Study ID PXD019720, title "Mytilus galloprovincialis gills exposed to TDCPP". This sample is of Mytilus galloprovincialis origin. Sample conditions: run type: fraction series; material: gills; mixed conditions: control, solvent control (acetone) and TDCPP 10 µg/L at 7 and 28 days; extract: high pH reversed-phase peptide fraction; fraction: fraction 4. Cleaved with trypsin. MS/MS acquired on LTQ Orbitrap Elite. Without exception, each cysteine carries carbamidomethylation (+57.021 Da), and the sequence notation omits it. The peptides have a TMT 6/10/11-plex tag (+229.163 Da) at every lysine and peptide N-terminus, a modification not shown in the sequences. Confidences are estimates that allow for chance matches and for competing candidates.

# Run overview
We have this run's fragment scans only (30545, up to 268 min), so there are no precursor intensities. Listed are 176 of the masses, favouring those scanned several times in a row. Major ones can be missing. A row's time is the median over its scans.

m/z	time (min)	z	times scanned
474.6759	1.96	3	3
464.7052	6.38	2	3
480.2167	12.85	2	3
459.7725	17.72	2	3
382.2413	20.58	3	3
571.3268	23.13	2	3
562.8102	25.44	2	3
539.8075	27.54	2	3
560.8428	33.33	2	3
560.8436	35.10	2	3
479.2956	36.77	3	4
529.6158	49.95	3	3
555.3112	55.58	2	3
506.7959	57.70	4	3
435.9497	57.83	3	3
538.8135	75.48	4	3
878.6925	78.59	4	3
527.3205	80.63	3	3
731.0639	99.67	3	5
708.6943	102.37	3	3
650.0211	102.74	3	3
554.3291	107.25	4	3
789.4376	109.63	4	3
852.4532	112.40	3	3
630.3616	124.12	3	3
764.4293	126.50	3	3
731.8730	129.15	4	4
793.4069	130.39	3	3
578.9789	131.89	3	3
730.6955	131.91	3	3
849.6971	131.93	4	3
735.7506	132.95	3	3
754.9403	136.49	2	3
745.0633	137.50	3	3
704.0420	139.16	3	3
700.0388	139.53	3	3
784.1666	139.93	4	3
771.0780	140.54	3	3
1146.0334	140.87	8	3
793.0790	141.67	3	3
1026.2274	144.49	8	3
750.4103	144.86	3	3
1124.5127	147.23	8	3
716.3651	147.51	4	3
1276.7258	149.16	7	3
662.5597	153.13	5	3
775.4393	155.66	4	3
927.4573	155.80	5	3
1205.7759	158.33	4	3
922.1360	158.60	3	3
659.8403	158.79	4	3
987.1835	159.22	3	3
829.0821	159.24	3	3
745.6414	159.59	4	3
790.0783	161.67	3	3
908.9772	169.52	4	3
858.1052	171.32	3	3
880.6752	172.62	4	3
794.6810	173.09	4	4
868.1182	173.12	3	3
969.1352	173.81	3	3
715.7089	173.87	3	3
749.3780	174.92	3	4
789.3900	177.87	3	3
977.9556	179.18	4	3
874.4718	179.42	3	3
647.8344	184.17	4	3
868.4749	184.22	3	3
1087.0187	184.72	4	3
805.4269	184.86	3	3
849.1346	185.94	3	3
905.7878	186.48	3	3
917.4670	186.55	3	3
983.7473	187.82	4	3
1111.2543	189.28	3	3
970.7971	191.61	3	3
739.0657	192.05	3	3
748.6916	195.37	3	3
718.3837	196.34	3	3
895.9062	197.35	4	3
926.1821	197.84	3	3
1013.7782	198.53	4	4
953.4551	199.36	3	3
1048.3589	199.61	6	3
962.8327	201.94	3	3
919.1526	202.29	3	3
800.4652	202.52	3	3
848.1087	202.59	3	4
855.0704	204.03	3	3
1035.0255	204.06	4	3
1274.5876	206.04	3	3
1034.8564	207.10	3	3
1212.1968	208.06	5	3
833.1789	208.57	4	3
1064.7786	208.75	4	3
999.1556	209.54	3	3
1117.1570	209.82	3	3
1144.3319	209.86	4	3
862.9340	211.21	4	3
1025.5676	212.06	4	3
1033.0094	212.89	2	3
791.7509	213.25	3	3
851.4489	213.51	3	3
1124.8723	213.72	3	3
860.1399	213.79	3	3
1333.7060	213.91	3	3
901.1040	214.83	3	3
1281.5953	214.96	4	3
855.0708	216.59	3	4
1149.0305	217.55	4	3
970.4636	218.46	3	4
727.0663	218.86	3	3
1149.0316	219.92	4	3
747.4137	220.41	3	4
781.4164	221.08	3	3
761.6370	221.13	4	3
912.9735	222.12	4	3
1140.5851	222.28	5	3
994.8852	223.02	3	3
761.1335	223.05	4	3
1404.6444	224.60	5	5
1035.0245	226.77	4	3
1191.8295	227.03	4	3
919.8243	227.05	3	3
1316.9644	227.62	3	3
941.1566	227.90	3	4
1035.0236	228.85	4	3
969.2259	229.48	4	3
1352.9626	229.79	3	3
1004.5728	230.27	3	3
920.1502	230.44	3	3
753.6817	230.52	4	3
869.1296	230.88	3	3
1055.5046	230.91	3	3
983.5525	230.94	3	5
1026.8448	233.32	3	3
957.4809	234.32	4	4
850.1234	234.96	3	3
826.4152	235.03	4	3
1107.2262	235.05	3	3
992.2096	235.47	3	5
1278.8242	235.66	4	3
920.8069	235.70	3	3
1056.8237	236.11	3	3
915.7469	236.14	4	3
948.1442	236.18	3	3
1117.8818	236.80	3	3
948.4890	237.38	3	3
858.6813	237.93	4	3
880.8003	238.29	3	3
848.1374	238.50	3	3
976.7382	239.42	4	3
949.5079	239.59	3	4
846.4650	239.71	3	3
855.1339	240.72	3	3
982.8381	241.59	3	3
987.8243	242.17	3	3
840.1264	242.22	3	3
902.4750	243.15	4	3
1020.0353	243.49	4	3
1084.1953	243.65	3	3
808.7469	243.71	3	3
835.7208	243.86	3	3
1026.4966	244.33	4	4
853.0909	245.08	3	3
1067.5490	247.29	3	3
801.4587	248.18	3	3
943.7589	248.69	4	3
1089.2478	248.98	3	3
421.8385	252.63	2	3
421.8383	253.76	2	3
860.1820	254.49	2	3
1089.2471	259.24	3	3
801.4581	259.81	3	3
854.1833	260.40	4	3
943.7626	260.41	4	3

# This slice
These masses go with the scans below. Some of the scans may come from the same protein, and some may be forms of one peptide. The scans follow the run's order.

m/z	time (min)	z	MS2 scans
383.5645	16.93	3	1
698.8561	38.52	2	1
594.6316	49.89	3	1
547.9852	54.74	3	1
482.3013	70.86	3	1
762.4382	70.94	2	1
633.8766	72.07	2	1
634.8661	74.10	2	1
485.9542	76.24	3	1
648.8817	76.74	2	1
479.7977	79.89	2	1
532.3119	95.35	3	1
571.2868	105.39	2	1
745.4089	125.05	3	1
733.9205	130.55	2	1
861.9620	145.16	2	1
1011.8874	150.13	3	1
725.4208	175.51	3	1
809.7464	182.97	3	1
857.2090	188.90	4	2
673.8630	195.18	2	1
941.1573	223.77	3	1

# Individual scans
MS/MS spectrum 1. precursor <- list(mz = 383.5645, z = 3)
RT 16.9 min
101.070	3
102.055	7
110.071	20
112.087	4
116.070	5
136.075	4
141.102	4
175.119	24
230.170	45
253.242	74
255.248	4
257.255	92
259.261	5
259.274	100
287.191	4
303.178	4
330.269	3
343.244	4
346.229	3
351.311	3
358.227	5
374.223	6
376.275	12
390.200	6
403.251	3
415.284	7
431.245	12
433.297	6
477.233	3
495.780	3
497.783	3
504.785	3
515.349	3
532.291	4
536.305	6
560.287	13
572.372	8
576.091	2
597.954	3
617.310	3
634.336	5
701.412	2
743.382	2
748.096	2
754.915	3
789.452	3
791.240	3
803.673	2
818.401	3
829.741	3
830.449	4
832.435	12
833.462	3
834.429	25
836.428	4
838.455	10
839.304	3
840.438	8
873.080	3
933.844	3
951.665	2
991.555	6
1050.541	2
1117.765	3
Peptide call: GSGEGKR (prob. 0.85); something else (prob. 0.15)
From: Dynein axonemal heavy chain 7 (MGAL_10B016039, A0A8B6FCI2)
Fragment ions: 175.119: y1, 287.191: b1, 374.223: b2, 431.245: b3, 560.287: b4, 617.310: b5, 515.349: y2-NH3, 572.372: y3-NH3, 701.412: y4-NH3, 346.229: a2, 403.251: a3, 532.291: a4, 102.055: imm(E), 112.087: imm(R-NH3), 230.170: cleaved tag

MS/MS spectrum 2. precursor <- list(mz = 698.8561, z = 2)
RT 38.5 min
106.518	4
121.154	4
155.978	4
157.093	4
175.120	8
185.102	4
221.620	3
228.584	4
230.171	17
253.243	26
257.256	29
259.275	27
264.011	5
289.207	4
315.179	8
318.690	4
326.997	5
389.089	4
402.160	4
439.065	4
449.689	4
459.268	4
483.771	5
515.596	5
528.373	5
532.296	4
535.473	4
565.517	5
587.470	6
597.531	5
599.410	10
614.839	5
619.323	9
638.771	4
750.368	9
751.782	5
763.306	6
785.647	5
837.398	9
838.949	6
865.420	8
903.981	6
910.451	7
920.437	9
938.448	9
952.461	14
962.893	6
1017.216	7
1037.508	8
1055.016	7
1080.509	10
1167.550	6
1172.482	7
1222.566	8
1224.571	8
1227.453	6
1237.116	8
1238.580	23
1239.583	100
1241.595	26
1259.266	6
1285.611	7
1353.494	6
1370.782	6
Peptide call: SQSSMSTVQGR (prob. 0.99)
From: Apoptosis inhibitor 5 (MGAL_10B004225, A0A8B6BZA9)
Fragment ions: 175.120: y1, 459.268: y4, 865.420: y8, 952.461: y9, 1080.509: y10, 532.296: b3, 619.323: b4, 750.368: b5, 837.398: b6, 938.448: b7, 1037.508: b8, 920.437: b7-H2O, 289.207: a1, 910.451: a7, 230.171: cleaved tag

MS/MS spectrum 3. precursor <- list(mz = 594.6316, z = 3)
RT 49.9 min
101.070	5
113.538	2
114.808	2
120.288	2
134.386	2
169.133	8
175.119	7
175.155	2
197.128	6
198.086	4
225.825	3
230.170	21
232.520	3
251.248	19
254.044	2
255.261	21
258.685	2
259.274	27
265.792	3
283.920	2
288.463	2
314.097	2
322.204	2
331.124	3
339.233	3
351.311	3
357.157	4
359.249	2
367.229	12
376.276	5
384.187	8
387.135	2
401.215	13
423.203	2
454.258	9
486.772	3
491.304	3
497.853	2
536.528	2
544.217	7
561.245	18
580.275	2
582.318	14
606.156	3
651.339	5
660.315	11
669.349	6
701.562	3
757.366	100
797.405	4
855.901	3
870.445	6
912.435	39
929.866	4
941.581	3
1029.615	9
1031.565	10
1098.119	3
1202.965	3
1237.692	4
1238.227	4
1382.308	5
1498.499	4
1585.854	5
Peptide call: HSQSQDIPVCPER (prob. 0.99)
From: Collagen, type IV, alpha (MGAL_10B042321, A0A8B6CLB1)
Fragment ions: 175.119: y1, 401.215: y3, 561.245: y4, 660.315: y5, 757.366: y6, 870.445: y7, 367.229: b1, 454.258: b2, 582.318: b3, 669.349: b4, 797.405: b5, 912.435: b6, 384.187: y3-NH3, 544.217: y4-NH3, 651.339: b4-H2O, 339.233: a1, 169.133: internal-PV-CO, 197.128: internal-PV, 331.124: internal-SQD, 357.157: internal-PVC, 387.135: internal-CPE, 101.070: imm(Q), 230.170: cleaved tag

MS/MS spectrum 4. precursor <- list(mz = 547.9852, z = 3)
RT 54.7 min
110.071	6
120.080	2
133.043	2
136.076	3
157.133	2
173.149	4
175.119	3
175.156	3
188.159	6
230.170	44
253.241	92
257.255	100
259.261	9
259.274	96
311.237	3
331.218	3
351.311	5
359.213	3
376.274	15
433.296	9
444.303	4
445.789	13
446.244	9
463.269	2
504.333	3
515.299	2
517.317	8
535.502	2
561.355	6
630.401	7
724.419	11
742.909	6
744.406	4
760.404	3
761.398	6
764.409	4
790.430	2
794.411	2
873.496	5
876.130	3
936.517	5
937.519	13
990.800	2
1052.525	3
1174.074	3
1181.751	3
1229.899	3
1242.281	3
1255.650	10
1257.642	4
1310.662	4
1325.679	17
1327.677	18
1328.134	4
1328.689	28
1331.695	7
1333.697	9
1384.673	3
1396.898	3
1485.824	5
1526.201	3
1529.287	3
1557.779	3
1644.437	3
Peptide call: TDKDYQGK (prob. 0.90)
From: Protein SCO1/2 (MGAL_10B071548, A0A8B6FNK2)
Fragment ions: 376.274: y1, 433.296: y2, 561.355: y3, 724.419: y4, 331.218: b1, 446.244: b2, 136.076: imm(Y), 230.170: cleaved tag

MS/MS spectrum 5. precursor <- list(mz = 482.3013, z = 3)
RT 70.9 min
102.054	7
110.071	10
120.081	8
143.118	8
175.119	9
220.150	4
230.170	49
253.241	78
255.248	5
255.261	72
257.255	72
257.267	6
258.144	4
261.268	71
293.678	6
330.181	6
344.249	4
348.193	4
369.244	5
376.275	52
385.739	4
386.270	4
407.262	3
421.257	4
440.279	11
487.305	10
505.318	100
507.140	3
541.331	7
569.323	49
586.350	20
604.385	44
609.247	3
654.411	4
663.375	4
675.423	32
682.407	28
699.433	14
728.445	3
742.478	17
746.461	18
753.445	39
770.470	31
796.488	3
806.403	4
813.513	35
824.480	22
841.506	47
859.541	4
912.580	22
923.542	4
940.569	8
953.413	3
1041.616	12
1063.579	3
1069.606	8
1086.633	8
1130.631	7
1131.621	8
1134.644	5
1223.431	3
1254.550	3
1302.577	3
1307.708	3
Peptide call: RAELAAVEK (prob. 0.99)
From: Dynein axonemal heavy chain 7 (MGAL_10B016039, A0A8B6FCI2)
Fragment ions: 376.275: y1, 505.318: y2, 604.385: y3, 675.423: y4, 746.461: y5, 859.541: y6, 386.270: b1, 586.350: b3, 293.678: b3^2+, 699.433: b4, 770.470: b5, 385.739: b5^2+, 841.506: b6, 421.257: b6^2+, 940.569: b7, 487.305: y2-H2O, 728.445: y5-H2O, 1041.616: y8-H2O, 440.279: b2-NH3, 220.150: b2-H2O^2+, 569.323: b3-NH3, 682.407: b4-NH3, 753.445: b5-NH3, 824.480: b6-NH3, 923.542: b7-NH3, 742.478: a5, 813.513: a6, 912.580: a7, 102.054: imm(E), 230.170: cleaved tag

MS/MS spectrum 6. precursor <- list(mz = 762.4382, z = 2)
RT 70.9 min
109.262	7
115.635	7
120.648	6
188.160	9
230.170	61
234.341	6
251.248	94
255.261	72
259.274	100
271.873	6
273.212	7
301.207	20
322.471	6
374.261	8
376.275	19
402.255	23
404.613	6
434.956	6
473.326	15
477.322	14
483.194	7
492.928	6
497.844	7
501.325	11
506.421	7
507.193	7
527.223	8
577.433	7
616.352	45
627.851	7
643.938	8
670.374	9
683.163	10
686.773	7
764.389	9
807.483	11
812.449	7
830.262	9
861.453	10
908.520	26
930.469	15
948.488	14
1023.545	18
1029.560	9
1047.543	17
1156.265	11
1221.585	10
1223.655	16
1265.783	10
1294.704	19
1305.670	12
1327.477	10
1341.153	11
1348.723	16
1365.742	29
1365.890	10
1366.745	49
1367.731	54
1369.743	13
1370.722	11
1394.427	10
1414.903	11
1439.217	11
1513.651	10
Peptide call: ATVDTGSSVTK (prob. 0.99)
From: Centrosomal protein CEP41 (MGAL_10B063137, A0A8B6BVY8)
Fragment ions: 376.275: y1, 477.322: y2, 807.483: y6, 908.520: y7, 1023.545: y8, 1223.655: y10, 301.207: b1, 402.255: b2, 501.325: b3, 616.352: b4, 861.453: b7, 948.488: b8, 1047.543: b9, 930.469: b8-H2O, 1029.560: b9-H2O, 273.212: a1, 374.261: a2, 473.326: a3, 230.170: cleaved tag

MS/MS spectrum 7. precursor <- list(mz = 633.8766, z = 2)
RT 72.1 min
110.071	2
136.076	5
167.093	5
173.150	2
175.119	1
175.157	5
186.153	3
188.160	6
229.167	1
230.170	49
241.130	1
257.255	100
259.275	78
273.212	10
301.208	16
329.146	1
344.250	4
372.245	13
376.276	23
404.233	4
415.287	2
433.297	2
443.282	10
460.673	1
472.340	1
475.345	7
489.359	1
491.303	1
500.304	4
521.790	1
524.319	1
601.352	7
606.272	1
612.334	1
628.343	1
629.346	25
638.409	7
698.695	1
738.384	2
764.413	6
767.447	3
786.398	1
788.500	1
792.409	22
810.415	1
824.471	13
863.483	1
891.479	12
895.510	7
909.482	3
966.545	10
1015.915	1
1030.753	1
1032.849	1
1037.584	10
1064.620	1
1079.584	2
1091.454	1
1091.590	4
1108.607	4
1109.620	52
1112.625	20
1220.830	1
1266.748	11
Peptide call: AAAGEYVK (prob. 0.99)
From: Mitochondria-eating protein C-terminal domain-containing protein (MGAL_10B048980, A0A8B6BW48)
Fragment ions: 376.276: y1, 475.345: y2, 638.409: y3, 767.447: y4, 824.471: y5, 895.510: y6, 966.545: y7, 301.208: b1, 372.245: b2, 443.282: b3, 500.304: b4, 629.346: b5, 792.409: b6, 891.479: b7, 273.212: a1, 344.250: a2, 415.287: a3, 601.352: a5, 764.413: a6, 863.483: a7, 1266.748: parent, 329.146: internal-AAGE, 136.076: imm(Y), 230.170: cleaved tag

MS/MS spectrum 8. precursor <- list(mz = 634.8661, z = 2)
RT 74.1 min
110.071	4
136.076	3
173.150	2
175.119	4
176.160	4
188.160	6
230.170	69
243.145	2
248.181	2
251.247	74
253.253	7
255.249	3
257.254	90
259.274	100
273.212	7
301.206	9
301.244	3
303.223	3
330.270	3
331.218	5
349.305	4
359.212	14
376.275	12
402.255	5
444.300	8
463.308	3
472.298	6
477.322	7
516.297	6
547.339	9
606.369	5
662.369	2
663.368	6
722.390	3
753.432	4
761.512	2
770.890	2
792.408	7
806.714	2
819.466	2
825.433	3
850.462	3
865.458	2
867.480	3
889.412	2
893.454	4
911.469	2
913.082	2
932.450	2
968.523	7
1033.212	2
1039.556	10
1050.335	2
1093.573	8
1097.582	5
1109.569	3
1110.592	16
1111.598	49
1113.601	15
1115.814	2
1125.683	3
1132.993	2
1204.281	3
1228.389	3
Peptide call: ATNFETK (prob. 0.90)
From: Centrosomal protein CEP41 (MGAL_10B063137, A0A8B6BVY8)
Fragment ions: 376.275: y1, 477.322: y2, 606.369: y3, 753.432: y4, 867.480: y5, 968.523: y6, 301.206: b1, 402.255: b2, 516.297: b3, 663.368: b4, 792.408: b5, 893.454: b6, 273.212: a1, 865.458: a6, 230.170: cleaved tag

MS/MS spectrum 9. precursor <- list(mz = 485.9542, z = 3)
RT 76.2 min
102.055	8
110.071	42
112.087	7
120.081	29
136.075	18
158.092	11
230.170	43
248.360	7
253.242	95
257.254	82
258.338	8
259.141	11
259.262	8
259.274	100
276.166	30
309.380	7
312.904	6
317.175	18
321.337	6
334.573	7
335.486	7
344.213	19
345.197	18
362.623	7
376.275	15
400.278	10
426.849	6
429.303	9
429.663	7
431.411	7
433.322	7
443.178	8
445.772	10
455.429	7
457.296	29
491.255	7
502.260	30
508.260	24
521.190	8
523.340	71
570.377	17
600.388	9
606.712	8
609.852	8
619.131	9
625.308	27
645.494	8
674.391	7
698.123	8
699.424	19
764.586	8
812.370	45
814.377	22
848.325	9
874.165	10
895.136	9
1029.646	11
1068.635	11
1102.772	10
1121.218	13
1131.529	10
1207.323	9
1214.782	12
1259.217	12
Peptide call: NLIEVRPETR (prob. 0.99)
From: Sulfide:quinone oxidoreductase, mitochondrial (MGAL_10B057664, A0A8B6H7H1)
Fragment ions: 276.166: y2, 502.260: y4, 344.213: b1, 457.296: b2, 570.377: b3, 699.424: b4, 158.092: y1-NH3, 259.141: y2-NH3, 429.303: a2, 102.055: imm(E), 112.087: imm(R-NH3), 230.170: cleaved tag

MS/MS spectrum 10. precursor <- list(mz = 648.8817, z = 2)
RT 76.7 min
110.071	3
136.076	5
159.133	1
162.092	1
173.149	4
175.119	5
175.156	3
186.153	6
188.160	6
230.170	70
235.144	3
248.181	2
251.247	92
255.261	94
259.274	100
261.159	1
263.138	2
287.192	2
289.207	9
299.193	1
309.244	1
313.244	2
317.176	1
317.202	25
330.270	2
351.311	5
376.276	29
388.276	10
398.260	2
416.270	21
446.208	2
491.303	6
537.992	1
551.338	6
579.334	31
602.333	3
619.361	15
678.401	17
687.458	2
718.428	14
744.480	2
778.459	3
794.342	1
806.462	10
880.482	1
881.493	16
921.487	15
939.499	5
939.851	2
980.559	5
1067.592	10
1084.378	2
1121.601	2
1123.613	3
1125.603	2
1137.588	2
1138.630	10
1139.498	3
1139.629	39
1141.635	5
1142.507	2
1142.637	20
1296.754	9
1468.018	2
Peptide call: SVYVQDK (prob. 0.99)
From: Dynein axonemal heavy chain 7 (MGAL_10B016039, A0A8B6FCI2)
Fragment ions: 376.276: y1, 491.303: y2, 619.361: y3, 718.428: y4, 881.493: y5, 980.559: y6, 317.202: b1, 416.270: b2, 579.334: b3, 678.401: b4, 806.462: b5, 921.487: b6, 602.333: y3-NH3, 398.260: b2-H2O, 289.207: a1, 388.276: a2, 551.338: a3, 1296.754: parent, 136.076: imm(Y), 230.170: cleaved tag

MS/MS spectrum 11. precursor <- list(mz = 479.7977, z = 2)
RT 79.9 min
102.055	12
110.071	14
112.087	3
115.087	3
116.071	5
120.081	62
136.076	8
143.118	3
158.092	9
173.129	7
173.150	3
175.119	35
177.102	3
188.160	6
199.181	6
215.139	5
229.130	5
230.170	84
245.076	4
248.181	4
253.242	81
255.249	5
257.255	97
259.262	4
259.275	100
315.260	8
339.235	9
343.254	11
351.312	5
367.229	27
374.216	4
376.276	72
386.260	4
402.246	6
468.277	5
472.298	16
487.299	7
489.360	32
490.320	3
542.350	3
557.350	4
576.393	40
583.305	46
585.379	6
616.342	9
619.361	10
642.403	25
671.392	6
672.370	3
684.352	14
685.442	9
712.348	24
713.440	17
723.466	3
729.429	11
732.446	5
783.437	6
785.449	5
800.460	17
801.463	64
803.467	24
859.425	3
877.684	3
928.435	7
Peptide call: LEIGAAR (prob. 0.90)
From: Uncharacterized protein (MGAL_10B065716, A0A8B6FEK0)
Fragment ions: 175.119: y1, 374.216: y4, 487.299: y5, 616.342: y6, 343.254: b1, 472.298: b2, 585.379: b3, 642.403: b4, 713.440: b5, 158.092: y1-NH3, 229.130: y2-NH3, 315.260: a1, 685.442: a5, 102.055: imm(E), 112.087: imm(R-NH3), 230.170: cleaved tag
Likely also present: HTDEFSIK, 3+, precursor 478.94. Ions: 376.276: y1, 468.277: b2, 489.360: y2, 576.393: y3, 583.305: b3, 712.348: b4, 723.466: y4

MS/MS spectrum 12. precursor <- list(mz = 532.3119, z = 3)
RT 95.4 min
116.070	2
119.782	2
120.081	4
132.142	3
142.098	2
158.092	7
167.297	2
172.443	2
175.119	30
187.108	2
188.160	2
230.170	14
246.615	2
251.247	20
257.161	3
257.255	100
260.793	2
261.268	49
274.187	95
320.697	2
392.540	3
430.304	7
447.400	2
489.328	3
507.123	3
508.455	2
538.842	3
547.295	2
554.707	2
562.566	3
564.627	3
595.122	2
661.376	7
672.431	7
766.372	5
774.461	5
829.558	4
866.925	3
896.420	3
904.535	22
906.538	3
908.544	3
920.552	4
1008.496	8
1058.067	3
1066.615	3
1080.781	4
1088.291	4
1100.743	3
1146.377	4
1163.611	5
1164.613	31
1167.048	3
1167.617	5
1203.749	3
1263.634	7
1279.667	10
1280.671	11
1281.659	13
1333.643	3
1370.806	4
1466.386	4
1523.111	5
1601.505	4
Peptide call: none found

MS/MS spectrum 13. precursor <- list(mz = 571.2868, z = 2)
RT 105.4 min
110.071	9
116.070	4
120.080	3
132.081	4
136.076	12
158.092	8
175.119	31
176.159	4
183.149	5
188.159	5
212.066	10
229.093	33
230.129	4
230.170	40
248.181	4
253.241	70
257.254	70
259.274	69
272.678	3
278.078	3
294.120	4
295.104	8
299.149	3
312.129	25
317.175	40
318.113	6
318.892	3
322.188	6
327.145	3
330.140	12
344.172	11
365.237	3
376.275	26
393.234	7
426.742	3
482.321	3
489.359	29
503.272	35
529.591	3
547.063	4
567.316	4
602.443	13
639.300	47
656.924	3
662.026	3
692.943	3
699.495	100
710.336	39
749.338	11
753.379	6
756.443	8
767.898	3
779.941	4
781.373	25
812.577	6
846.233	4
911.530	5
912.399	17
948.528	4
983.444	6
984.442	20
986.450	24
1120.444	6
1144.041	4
Peptide call: YMDAAWR (prob. 0.95)
From: Protein FAM183A (MGAL_10B083064, A0A8B6HMQ7)
Fragment ions: 175.119: y1, 503.272: y4, 749.338: y6, 393.234: b1, 639.300: b3, 710.336: b4, 781.373: b5, 158.092: y1-NH3, 344.172: y2-NH3, 365.237: a1, 753.379: a5, 318.113: internal-MDA, 136.076: imm(Y), 230.170: cleaved tag

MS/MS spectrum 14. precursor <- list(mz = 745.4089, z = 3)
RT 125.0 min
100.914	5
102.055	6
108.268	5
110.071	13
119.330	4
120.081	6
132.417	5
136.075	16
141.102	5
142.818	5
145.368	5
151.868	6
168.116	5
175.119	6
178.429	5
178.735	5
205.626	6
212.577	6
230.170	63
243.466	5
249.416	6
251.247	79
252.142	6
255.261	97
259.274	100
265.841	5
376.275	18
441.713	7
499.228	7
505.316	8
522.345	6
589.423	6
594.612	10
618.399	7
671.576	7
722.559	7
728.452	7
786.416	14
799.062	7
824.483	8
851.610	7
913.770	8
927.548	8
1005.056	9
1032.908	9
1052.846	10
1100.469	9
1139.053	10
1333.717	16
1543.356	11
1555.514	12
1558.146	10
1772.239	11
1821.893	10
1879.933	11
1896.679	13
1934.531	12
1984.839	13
Peptide call: unidentified

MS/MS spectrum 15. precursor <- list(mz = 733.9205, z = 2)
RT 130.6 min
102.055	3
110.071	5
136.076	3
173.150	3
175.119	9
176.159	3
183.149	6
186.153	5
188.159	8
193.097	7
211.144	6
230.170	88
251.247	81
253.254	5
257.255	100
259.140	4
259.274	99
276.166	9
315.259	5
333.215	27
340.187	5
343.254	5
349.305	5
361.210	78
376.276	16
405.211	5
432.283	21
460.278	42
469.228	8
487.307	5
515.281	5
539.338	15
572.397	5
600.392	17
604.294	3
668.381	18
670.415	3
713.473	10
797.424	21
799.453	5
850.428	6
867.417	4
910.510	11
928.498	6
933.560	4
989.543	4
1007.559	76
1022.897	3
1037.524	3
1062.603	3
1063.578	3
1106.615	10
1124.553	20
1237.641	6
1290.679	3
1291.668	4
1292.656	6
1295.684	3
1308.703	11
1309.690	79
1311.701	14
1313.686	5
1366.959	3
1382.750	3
Peptide call: MVPLEEYK (prob. 0.99)
From: Mitochondria-eating protein C-terminal domain-containing protein (MGAL_10B048980, A0A8B6BW48)
Fragment ions: 376.276: y1, 539.338: y2, 668.381: y3, 797.424: y4, 910.510: y5, 1007.559: y6, 361.210: b1, 460.278: b2, 670.415: b4, 799.453: b5, 928.498: b6, 989.543: y6-H2O, 333.215: a1, 432.283: a2, 340.187: internal-PLE, 469.228: internal-PLEE, 102.055: imm(E), 136.076: imm(Y), 230.170: cleaved tag

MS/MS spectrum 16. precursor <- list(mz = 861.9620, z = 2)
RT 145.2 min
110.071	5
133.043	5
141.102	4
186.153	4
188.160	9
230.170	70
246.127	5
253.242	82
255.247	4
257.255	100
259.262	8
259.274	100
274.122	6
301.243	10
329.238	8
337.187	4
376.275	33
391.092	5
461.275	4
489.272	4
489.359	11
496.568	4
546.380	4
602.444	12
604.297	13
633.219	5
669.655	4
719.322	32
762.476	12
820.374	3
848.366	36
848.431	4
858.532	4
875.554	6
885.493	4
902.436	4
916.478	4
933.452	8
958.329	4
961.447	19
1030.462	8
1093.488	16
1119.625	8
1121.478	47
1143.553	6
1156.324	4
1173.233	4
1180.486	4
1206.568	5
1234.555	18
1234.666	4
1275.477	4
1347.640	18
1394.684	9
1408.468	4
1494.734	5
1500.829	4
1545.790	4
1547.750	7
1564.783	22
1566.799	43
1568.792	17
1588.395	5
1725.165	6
Peptide call: VCDDELCLIK (prob. 0.99)
From: T-complex protein 1 subunit alpha (MGAL_10B085441, A0A8B6DIG2)
Fragment ions: 376.275: y1, 489.359: y2, 602.444: y3, 762.476: y4, 875.554: y5, 1119.625: y7, 1234.666: y8, 1394.684: y9, 329.238: b1, 489.272: b2, 604.297: b3, 719.322: b4, 848.366: b5, 961.447: b6, 1121.478: b7, 1234.555: b8, 1347.640: b9, 858.532: y5-NH3, 301.243: a1, 461.275: a2, 820.374: a5, 933.452: a6, 1093.488: a7, 1206.568: a8, 391.092: internal-CDD, 133.043: imm(C(cam)), 230.170: cleaved tag

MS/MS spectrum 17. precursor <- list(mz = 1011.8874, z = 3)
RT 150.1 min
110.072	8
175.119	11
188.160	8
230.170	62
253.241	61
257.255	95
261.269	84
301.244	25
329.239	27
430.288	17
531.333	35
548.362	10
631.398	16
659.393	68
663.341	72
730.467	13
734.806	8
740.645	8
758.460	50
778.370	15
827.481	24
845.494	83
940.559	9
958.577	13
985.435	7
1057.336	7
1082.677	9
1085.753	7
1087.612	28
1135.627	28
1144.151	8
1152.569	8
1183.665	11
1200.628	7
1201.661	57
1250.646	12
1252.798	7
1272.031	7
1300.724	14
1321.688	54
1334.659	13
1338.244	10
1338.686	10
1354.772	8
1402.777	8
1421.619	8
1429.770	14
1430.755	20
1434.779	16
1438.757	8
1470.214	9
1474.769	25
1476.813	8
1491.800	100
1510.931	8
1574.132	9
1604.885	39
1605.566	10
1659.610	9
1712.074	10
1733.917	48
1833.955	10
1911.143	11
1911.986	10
Peptide call: VTTQVSIENVEIGIADKDQTTASR (prob. 0.99)
From: Dolichyl-diphosphooligosaccharide--protein glycosyltransferase subunit 2 (MGAL_10B046486, A0A8B6DX16)
Fragment ions: 175.119: y1, 663.341: y6, 778.370: y7, 1135.627: y8, 1250.646: y9, 1321.688: y10, 1434.779: y11, 1491.800: y12, 1604.885: y13, 1733.917: y14, 329.239: b1, 430.288: b2, 531.333: b3, 659.393: b4, 758.460: b5, 845.494: b6, 958.577: b7, 1087.612: b8, 1201.661: b9, 1300.724: b10, 1429.770: b11, 1474.769: y12-NH3, 827.481: b6-H2O, 940.559: b7-H2O, 1183.665: b9-H2O, 301.244: a1, 631.398: a4, 730.467: a5, 230.170: cleaved tag

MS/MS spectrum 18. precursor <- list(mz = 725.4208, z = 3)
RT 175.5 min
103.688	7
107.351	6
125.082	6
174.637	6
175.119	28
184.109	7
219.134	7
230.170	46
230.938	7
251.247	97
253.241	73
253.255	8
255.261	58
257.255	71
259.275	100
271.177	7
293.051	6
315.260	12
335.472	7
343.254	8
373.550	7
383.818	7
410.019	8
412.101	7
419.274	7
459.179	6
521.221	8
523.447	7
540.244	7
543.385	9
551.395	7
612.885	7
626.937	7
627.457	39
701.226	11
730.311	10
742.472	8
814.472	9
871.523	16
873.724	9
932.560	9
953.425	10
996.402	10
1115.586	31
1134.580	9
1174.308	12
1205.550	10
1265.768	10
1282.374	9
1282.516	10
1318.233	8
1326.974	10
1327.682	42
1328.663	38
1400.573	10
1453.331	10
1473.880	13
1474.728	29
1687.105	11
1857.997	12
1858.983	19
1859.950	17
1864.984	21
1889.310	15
Peptide call: LKFPDEDEDILLLR (prob. 0.99)
From: Dynein axonemal heavy chain 7 (MGAL_10B016039, A0A8B6FCI2)
Fragment ions: 175.119: y1, 627.457: y5, 742.472: y6, 871.523: y7, 1115.586: y9, 1327.682: y11, 1474.728: y12, 343.254: b1, 271.177: y2-NH3, 315.260: a1, 230.170: cleaved tag

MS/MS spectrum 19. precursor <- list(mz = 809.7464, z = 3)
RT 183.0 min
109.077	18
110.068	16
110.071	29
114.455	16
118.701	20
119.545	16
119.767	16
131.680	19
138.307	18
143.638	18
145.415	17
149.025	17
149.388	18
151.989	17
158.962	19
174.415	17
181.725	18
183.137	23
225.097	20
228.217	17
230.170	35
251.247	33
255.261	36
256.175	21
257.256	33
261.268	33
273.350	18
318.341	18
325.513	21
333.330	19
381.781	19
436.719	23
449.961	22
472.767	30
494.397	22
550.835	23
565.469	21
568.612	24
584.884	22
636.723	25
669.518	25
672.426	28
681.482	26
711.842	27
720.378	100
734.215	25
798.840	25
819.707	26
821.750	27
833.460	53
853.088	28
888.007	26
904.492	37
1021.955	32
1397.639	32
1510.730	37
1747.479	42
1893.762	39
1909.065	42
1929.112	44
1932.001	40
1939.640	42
Peptide call: no confident match

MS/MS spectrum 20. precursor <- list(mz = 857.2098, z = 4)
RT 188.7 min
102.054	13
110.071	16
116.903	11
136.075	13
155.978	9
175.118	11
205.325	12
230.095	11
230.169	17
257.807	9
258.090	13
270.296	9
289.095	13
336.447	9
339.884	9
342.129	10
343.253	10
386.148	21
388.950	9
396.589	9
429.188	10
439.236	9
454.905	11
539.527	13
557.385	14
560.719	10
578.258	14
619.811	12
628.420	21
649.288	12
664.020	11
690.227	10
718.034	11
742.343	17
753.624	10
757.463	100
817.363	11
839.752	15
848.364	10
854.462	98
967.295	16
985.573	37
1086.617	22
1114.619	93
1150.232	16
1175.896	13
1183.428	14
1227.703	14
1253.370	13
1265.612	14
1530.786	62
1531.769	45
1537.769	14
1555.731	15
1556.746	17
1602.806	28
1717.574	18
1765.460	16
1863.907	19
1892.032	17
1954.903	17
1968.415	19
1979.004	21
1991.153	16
Peptide call: ITIAEVEEIVPCGAIAPEDVHVPHAFVQR (prob. 0.90)
From: Succinyl-CoA:3-ketoacid-coenzyme A transferase (MGAL_10B079611, A0A8B6FUS2)
Fragment ions: 175.118: y1, 854.462: y7, 1530.786: y13, 343.253: b1, 557.385: b3, 628.420: b4, 757.463: b5, 985.573: b7, 1114.619: b8, 1227.703: b9, 1086.617: a8, 289.095: internal-CGA, 342.129: internal-PED, 386.148: internal-PCGA, 578.258: internal-PEDVH, 102.054: imm(E), 110.071: imm(H), 230.169: cleaved tag

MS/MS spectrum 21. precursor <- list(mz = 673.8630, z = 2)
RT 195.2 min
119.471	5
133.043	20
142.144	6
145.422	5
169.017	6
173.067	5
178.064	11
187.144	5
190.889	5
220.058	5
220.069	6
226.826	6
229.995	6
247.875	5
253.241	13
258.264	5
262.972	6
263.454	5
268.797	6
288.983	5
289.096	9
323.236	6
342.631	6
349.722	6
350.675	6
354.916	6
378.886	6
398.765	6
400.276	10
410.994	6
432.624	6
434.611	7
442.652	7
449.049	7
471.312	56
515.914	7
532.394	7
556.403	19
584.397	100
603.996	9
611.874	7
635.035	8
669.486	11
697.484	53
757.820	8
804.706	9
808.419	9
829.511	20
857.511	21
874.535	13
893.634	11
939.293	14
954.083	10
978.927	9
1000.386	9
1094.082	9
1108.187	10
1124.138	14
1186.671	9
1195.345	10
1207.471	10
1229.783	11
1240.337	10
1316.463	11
Peptide call: GLALLCQLDD (prob. 0.95)
From: Dynein axonemal heavy chain 7 (MGAL_10B016039, A0A8B6FCI2)
Fragment ions: 400.276: b2, 471.312: b3, 584.397: b4, 697.484: b5, 857.511: b6, 556.403: a4, 669.486: a5, 829.511: a6, 133.043: imm(C(cam))

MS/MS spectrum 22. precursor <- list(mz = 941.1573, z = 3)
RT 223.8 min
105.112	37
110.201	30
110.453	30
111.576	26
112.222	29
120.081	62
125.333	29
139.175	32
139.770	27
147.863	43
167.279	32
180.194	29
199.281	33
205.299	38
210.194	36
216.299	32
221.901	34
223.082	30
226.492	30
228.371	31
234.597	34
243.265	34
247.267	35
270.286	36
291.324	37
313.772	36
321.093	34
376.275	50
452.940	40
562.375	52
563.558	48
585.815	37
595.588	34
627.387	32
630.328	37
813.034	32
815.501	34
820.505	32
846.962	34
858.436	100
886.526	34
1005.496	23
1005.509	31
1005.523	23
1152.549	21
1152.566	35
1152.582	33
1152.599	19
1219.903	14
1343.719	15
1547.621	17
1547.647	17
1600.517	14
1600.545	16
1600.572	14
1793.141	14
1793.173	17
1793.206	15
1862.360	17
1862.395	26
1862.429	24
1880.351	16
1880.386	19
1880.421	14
Peptide call: GVEDLDFFIGDEALSATSYSVK (prob. 0.90)
From: Actin-related protein 3 (MGAL_10B075823, A0A8B6HDJ4)
Fragment ions: 376.275: y1, 562.375: y3, 630.328: b4, 858.436: b6, 1005.509: b7, 1152.582: b8, 120.081: imm(F)

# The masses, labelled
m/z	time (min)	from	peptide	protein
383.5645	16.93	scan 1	GSGEGKR	Dynein axonemal heavy chain 7 (A0A8B6FCI2)
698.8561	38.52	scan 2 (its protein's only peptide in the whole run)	SQSSMSTVQGR	Apoptosis inhibitor 5 (A0A8B6BZA9) (rests on one peptide)
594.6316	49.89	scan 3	HSQSQDIPVCPER	Collagen, type IV, alpha (A0A8B6CLB1)
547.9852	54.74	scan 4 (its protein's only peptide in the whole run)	TDKDYQGK	Protein SCO1/2 (A0A8B6FNK2) (rests on one peptide)
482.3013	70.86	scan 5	RAELAAVEK	Dynein axonemal heavy chain 7 (A0A8B6FCI2)
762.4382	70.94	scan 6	ATVDTGSSVTK	Centrosomal protein CEP41 (A0A8B6BVY8)
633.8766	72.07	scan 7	AAAGEYVK	Mitochondria-eating protein C-terminal domain-containing protein (A0A8B6BW48)
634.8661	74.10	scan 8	ATNFETK	Centrosomal protein CEP41 (A0A8B6BVY8)
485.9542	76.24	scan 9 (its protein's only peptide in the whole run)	NLIEVRPETR	Sulfide:quinone oxidoreductase, mitochondrial (A0A8B6H7H1) (rests on one peptide)
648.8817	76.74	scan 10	SVYVQDK	Dynein axonemal heavy chain 7 (A0A8B6FCI2)
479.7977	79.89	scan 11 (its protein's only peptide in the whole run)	LEIGAAR	Uncharacterized protein (A0A8B6FEK0) (rests on one peptide)
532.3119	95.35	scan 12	unknown	-
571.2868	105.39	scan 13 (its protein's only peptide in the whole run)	YMDAAWR	Protein FAM183A (A0A8B6HMQ7) (rests on one peptide)
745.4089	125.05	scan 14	unknown	-
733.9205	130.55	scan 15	MVPLEEYK	Mitochondria-eating protein C-terminal domain-containing protein (A0A8B6BW48)
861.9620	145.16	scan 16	VCDDELCLIK	T-complex protein 1 subunit alpha (A0A8B6DIG2)
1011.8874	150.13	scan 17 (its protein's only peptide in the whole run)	VTTQVSIENVEIGIADKDQTTASR	Dolichyl-diphosphooligosaccharide--protein glycosyltransferase subunit 2 (A0A8B6DX16) (rests on one peptide)
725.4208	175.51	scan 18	LKFPDEDEDILLLR	Dynein axonemal heavy chain 7 (A0A8B6FCI2)
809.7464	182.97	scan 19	unknown	-
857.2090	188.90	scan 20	ITIAEVEEIVPCGAIAPEDVHVPHAFVQR	Succinyl-CoA:3-ketoacid-coenzyme A transferase (A0A8B6FUS2)
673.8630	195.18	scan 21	GLALLCQLDD	Dynein axonemal heavy chain 7 (A0A8B6FCI2)
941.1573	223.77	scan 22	GVEDLDFFIGDEALSATSYSVK	Actin-related protein 3 (A0A8B6HDJ4)

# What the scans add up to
- Scans 1, 5, 10, 18 and 21: 5 peptides of Dynein axonemal heavy chain 7 (MGAL_10B016039, A0A8B6FCI2). These scans cover residues 1504-1517, 1957-1963, 2229-2235, 2815-2823 and 3997-4006 of its 4006 residues.
- Scans 6 and 8: 2 peptides of Centrosomal protein CEP41 (MGAL_10B063137, A0A8B6BVY8). These scans cover residues 45-55 and 214-220 of its 368 residues.
- Scans 7 and 15: 2 peptides of Mitochondria-eating protein C-terminal domain-containing protein (MGAL_10B048980, A0A8B6BW48). These scans cover residues 265-272 and 323-330 of its 583 residues.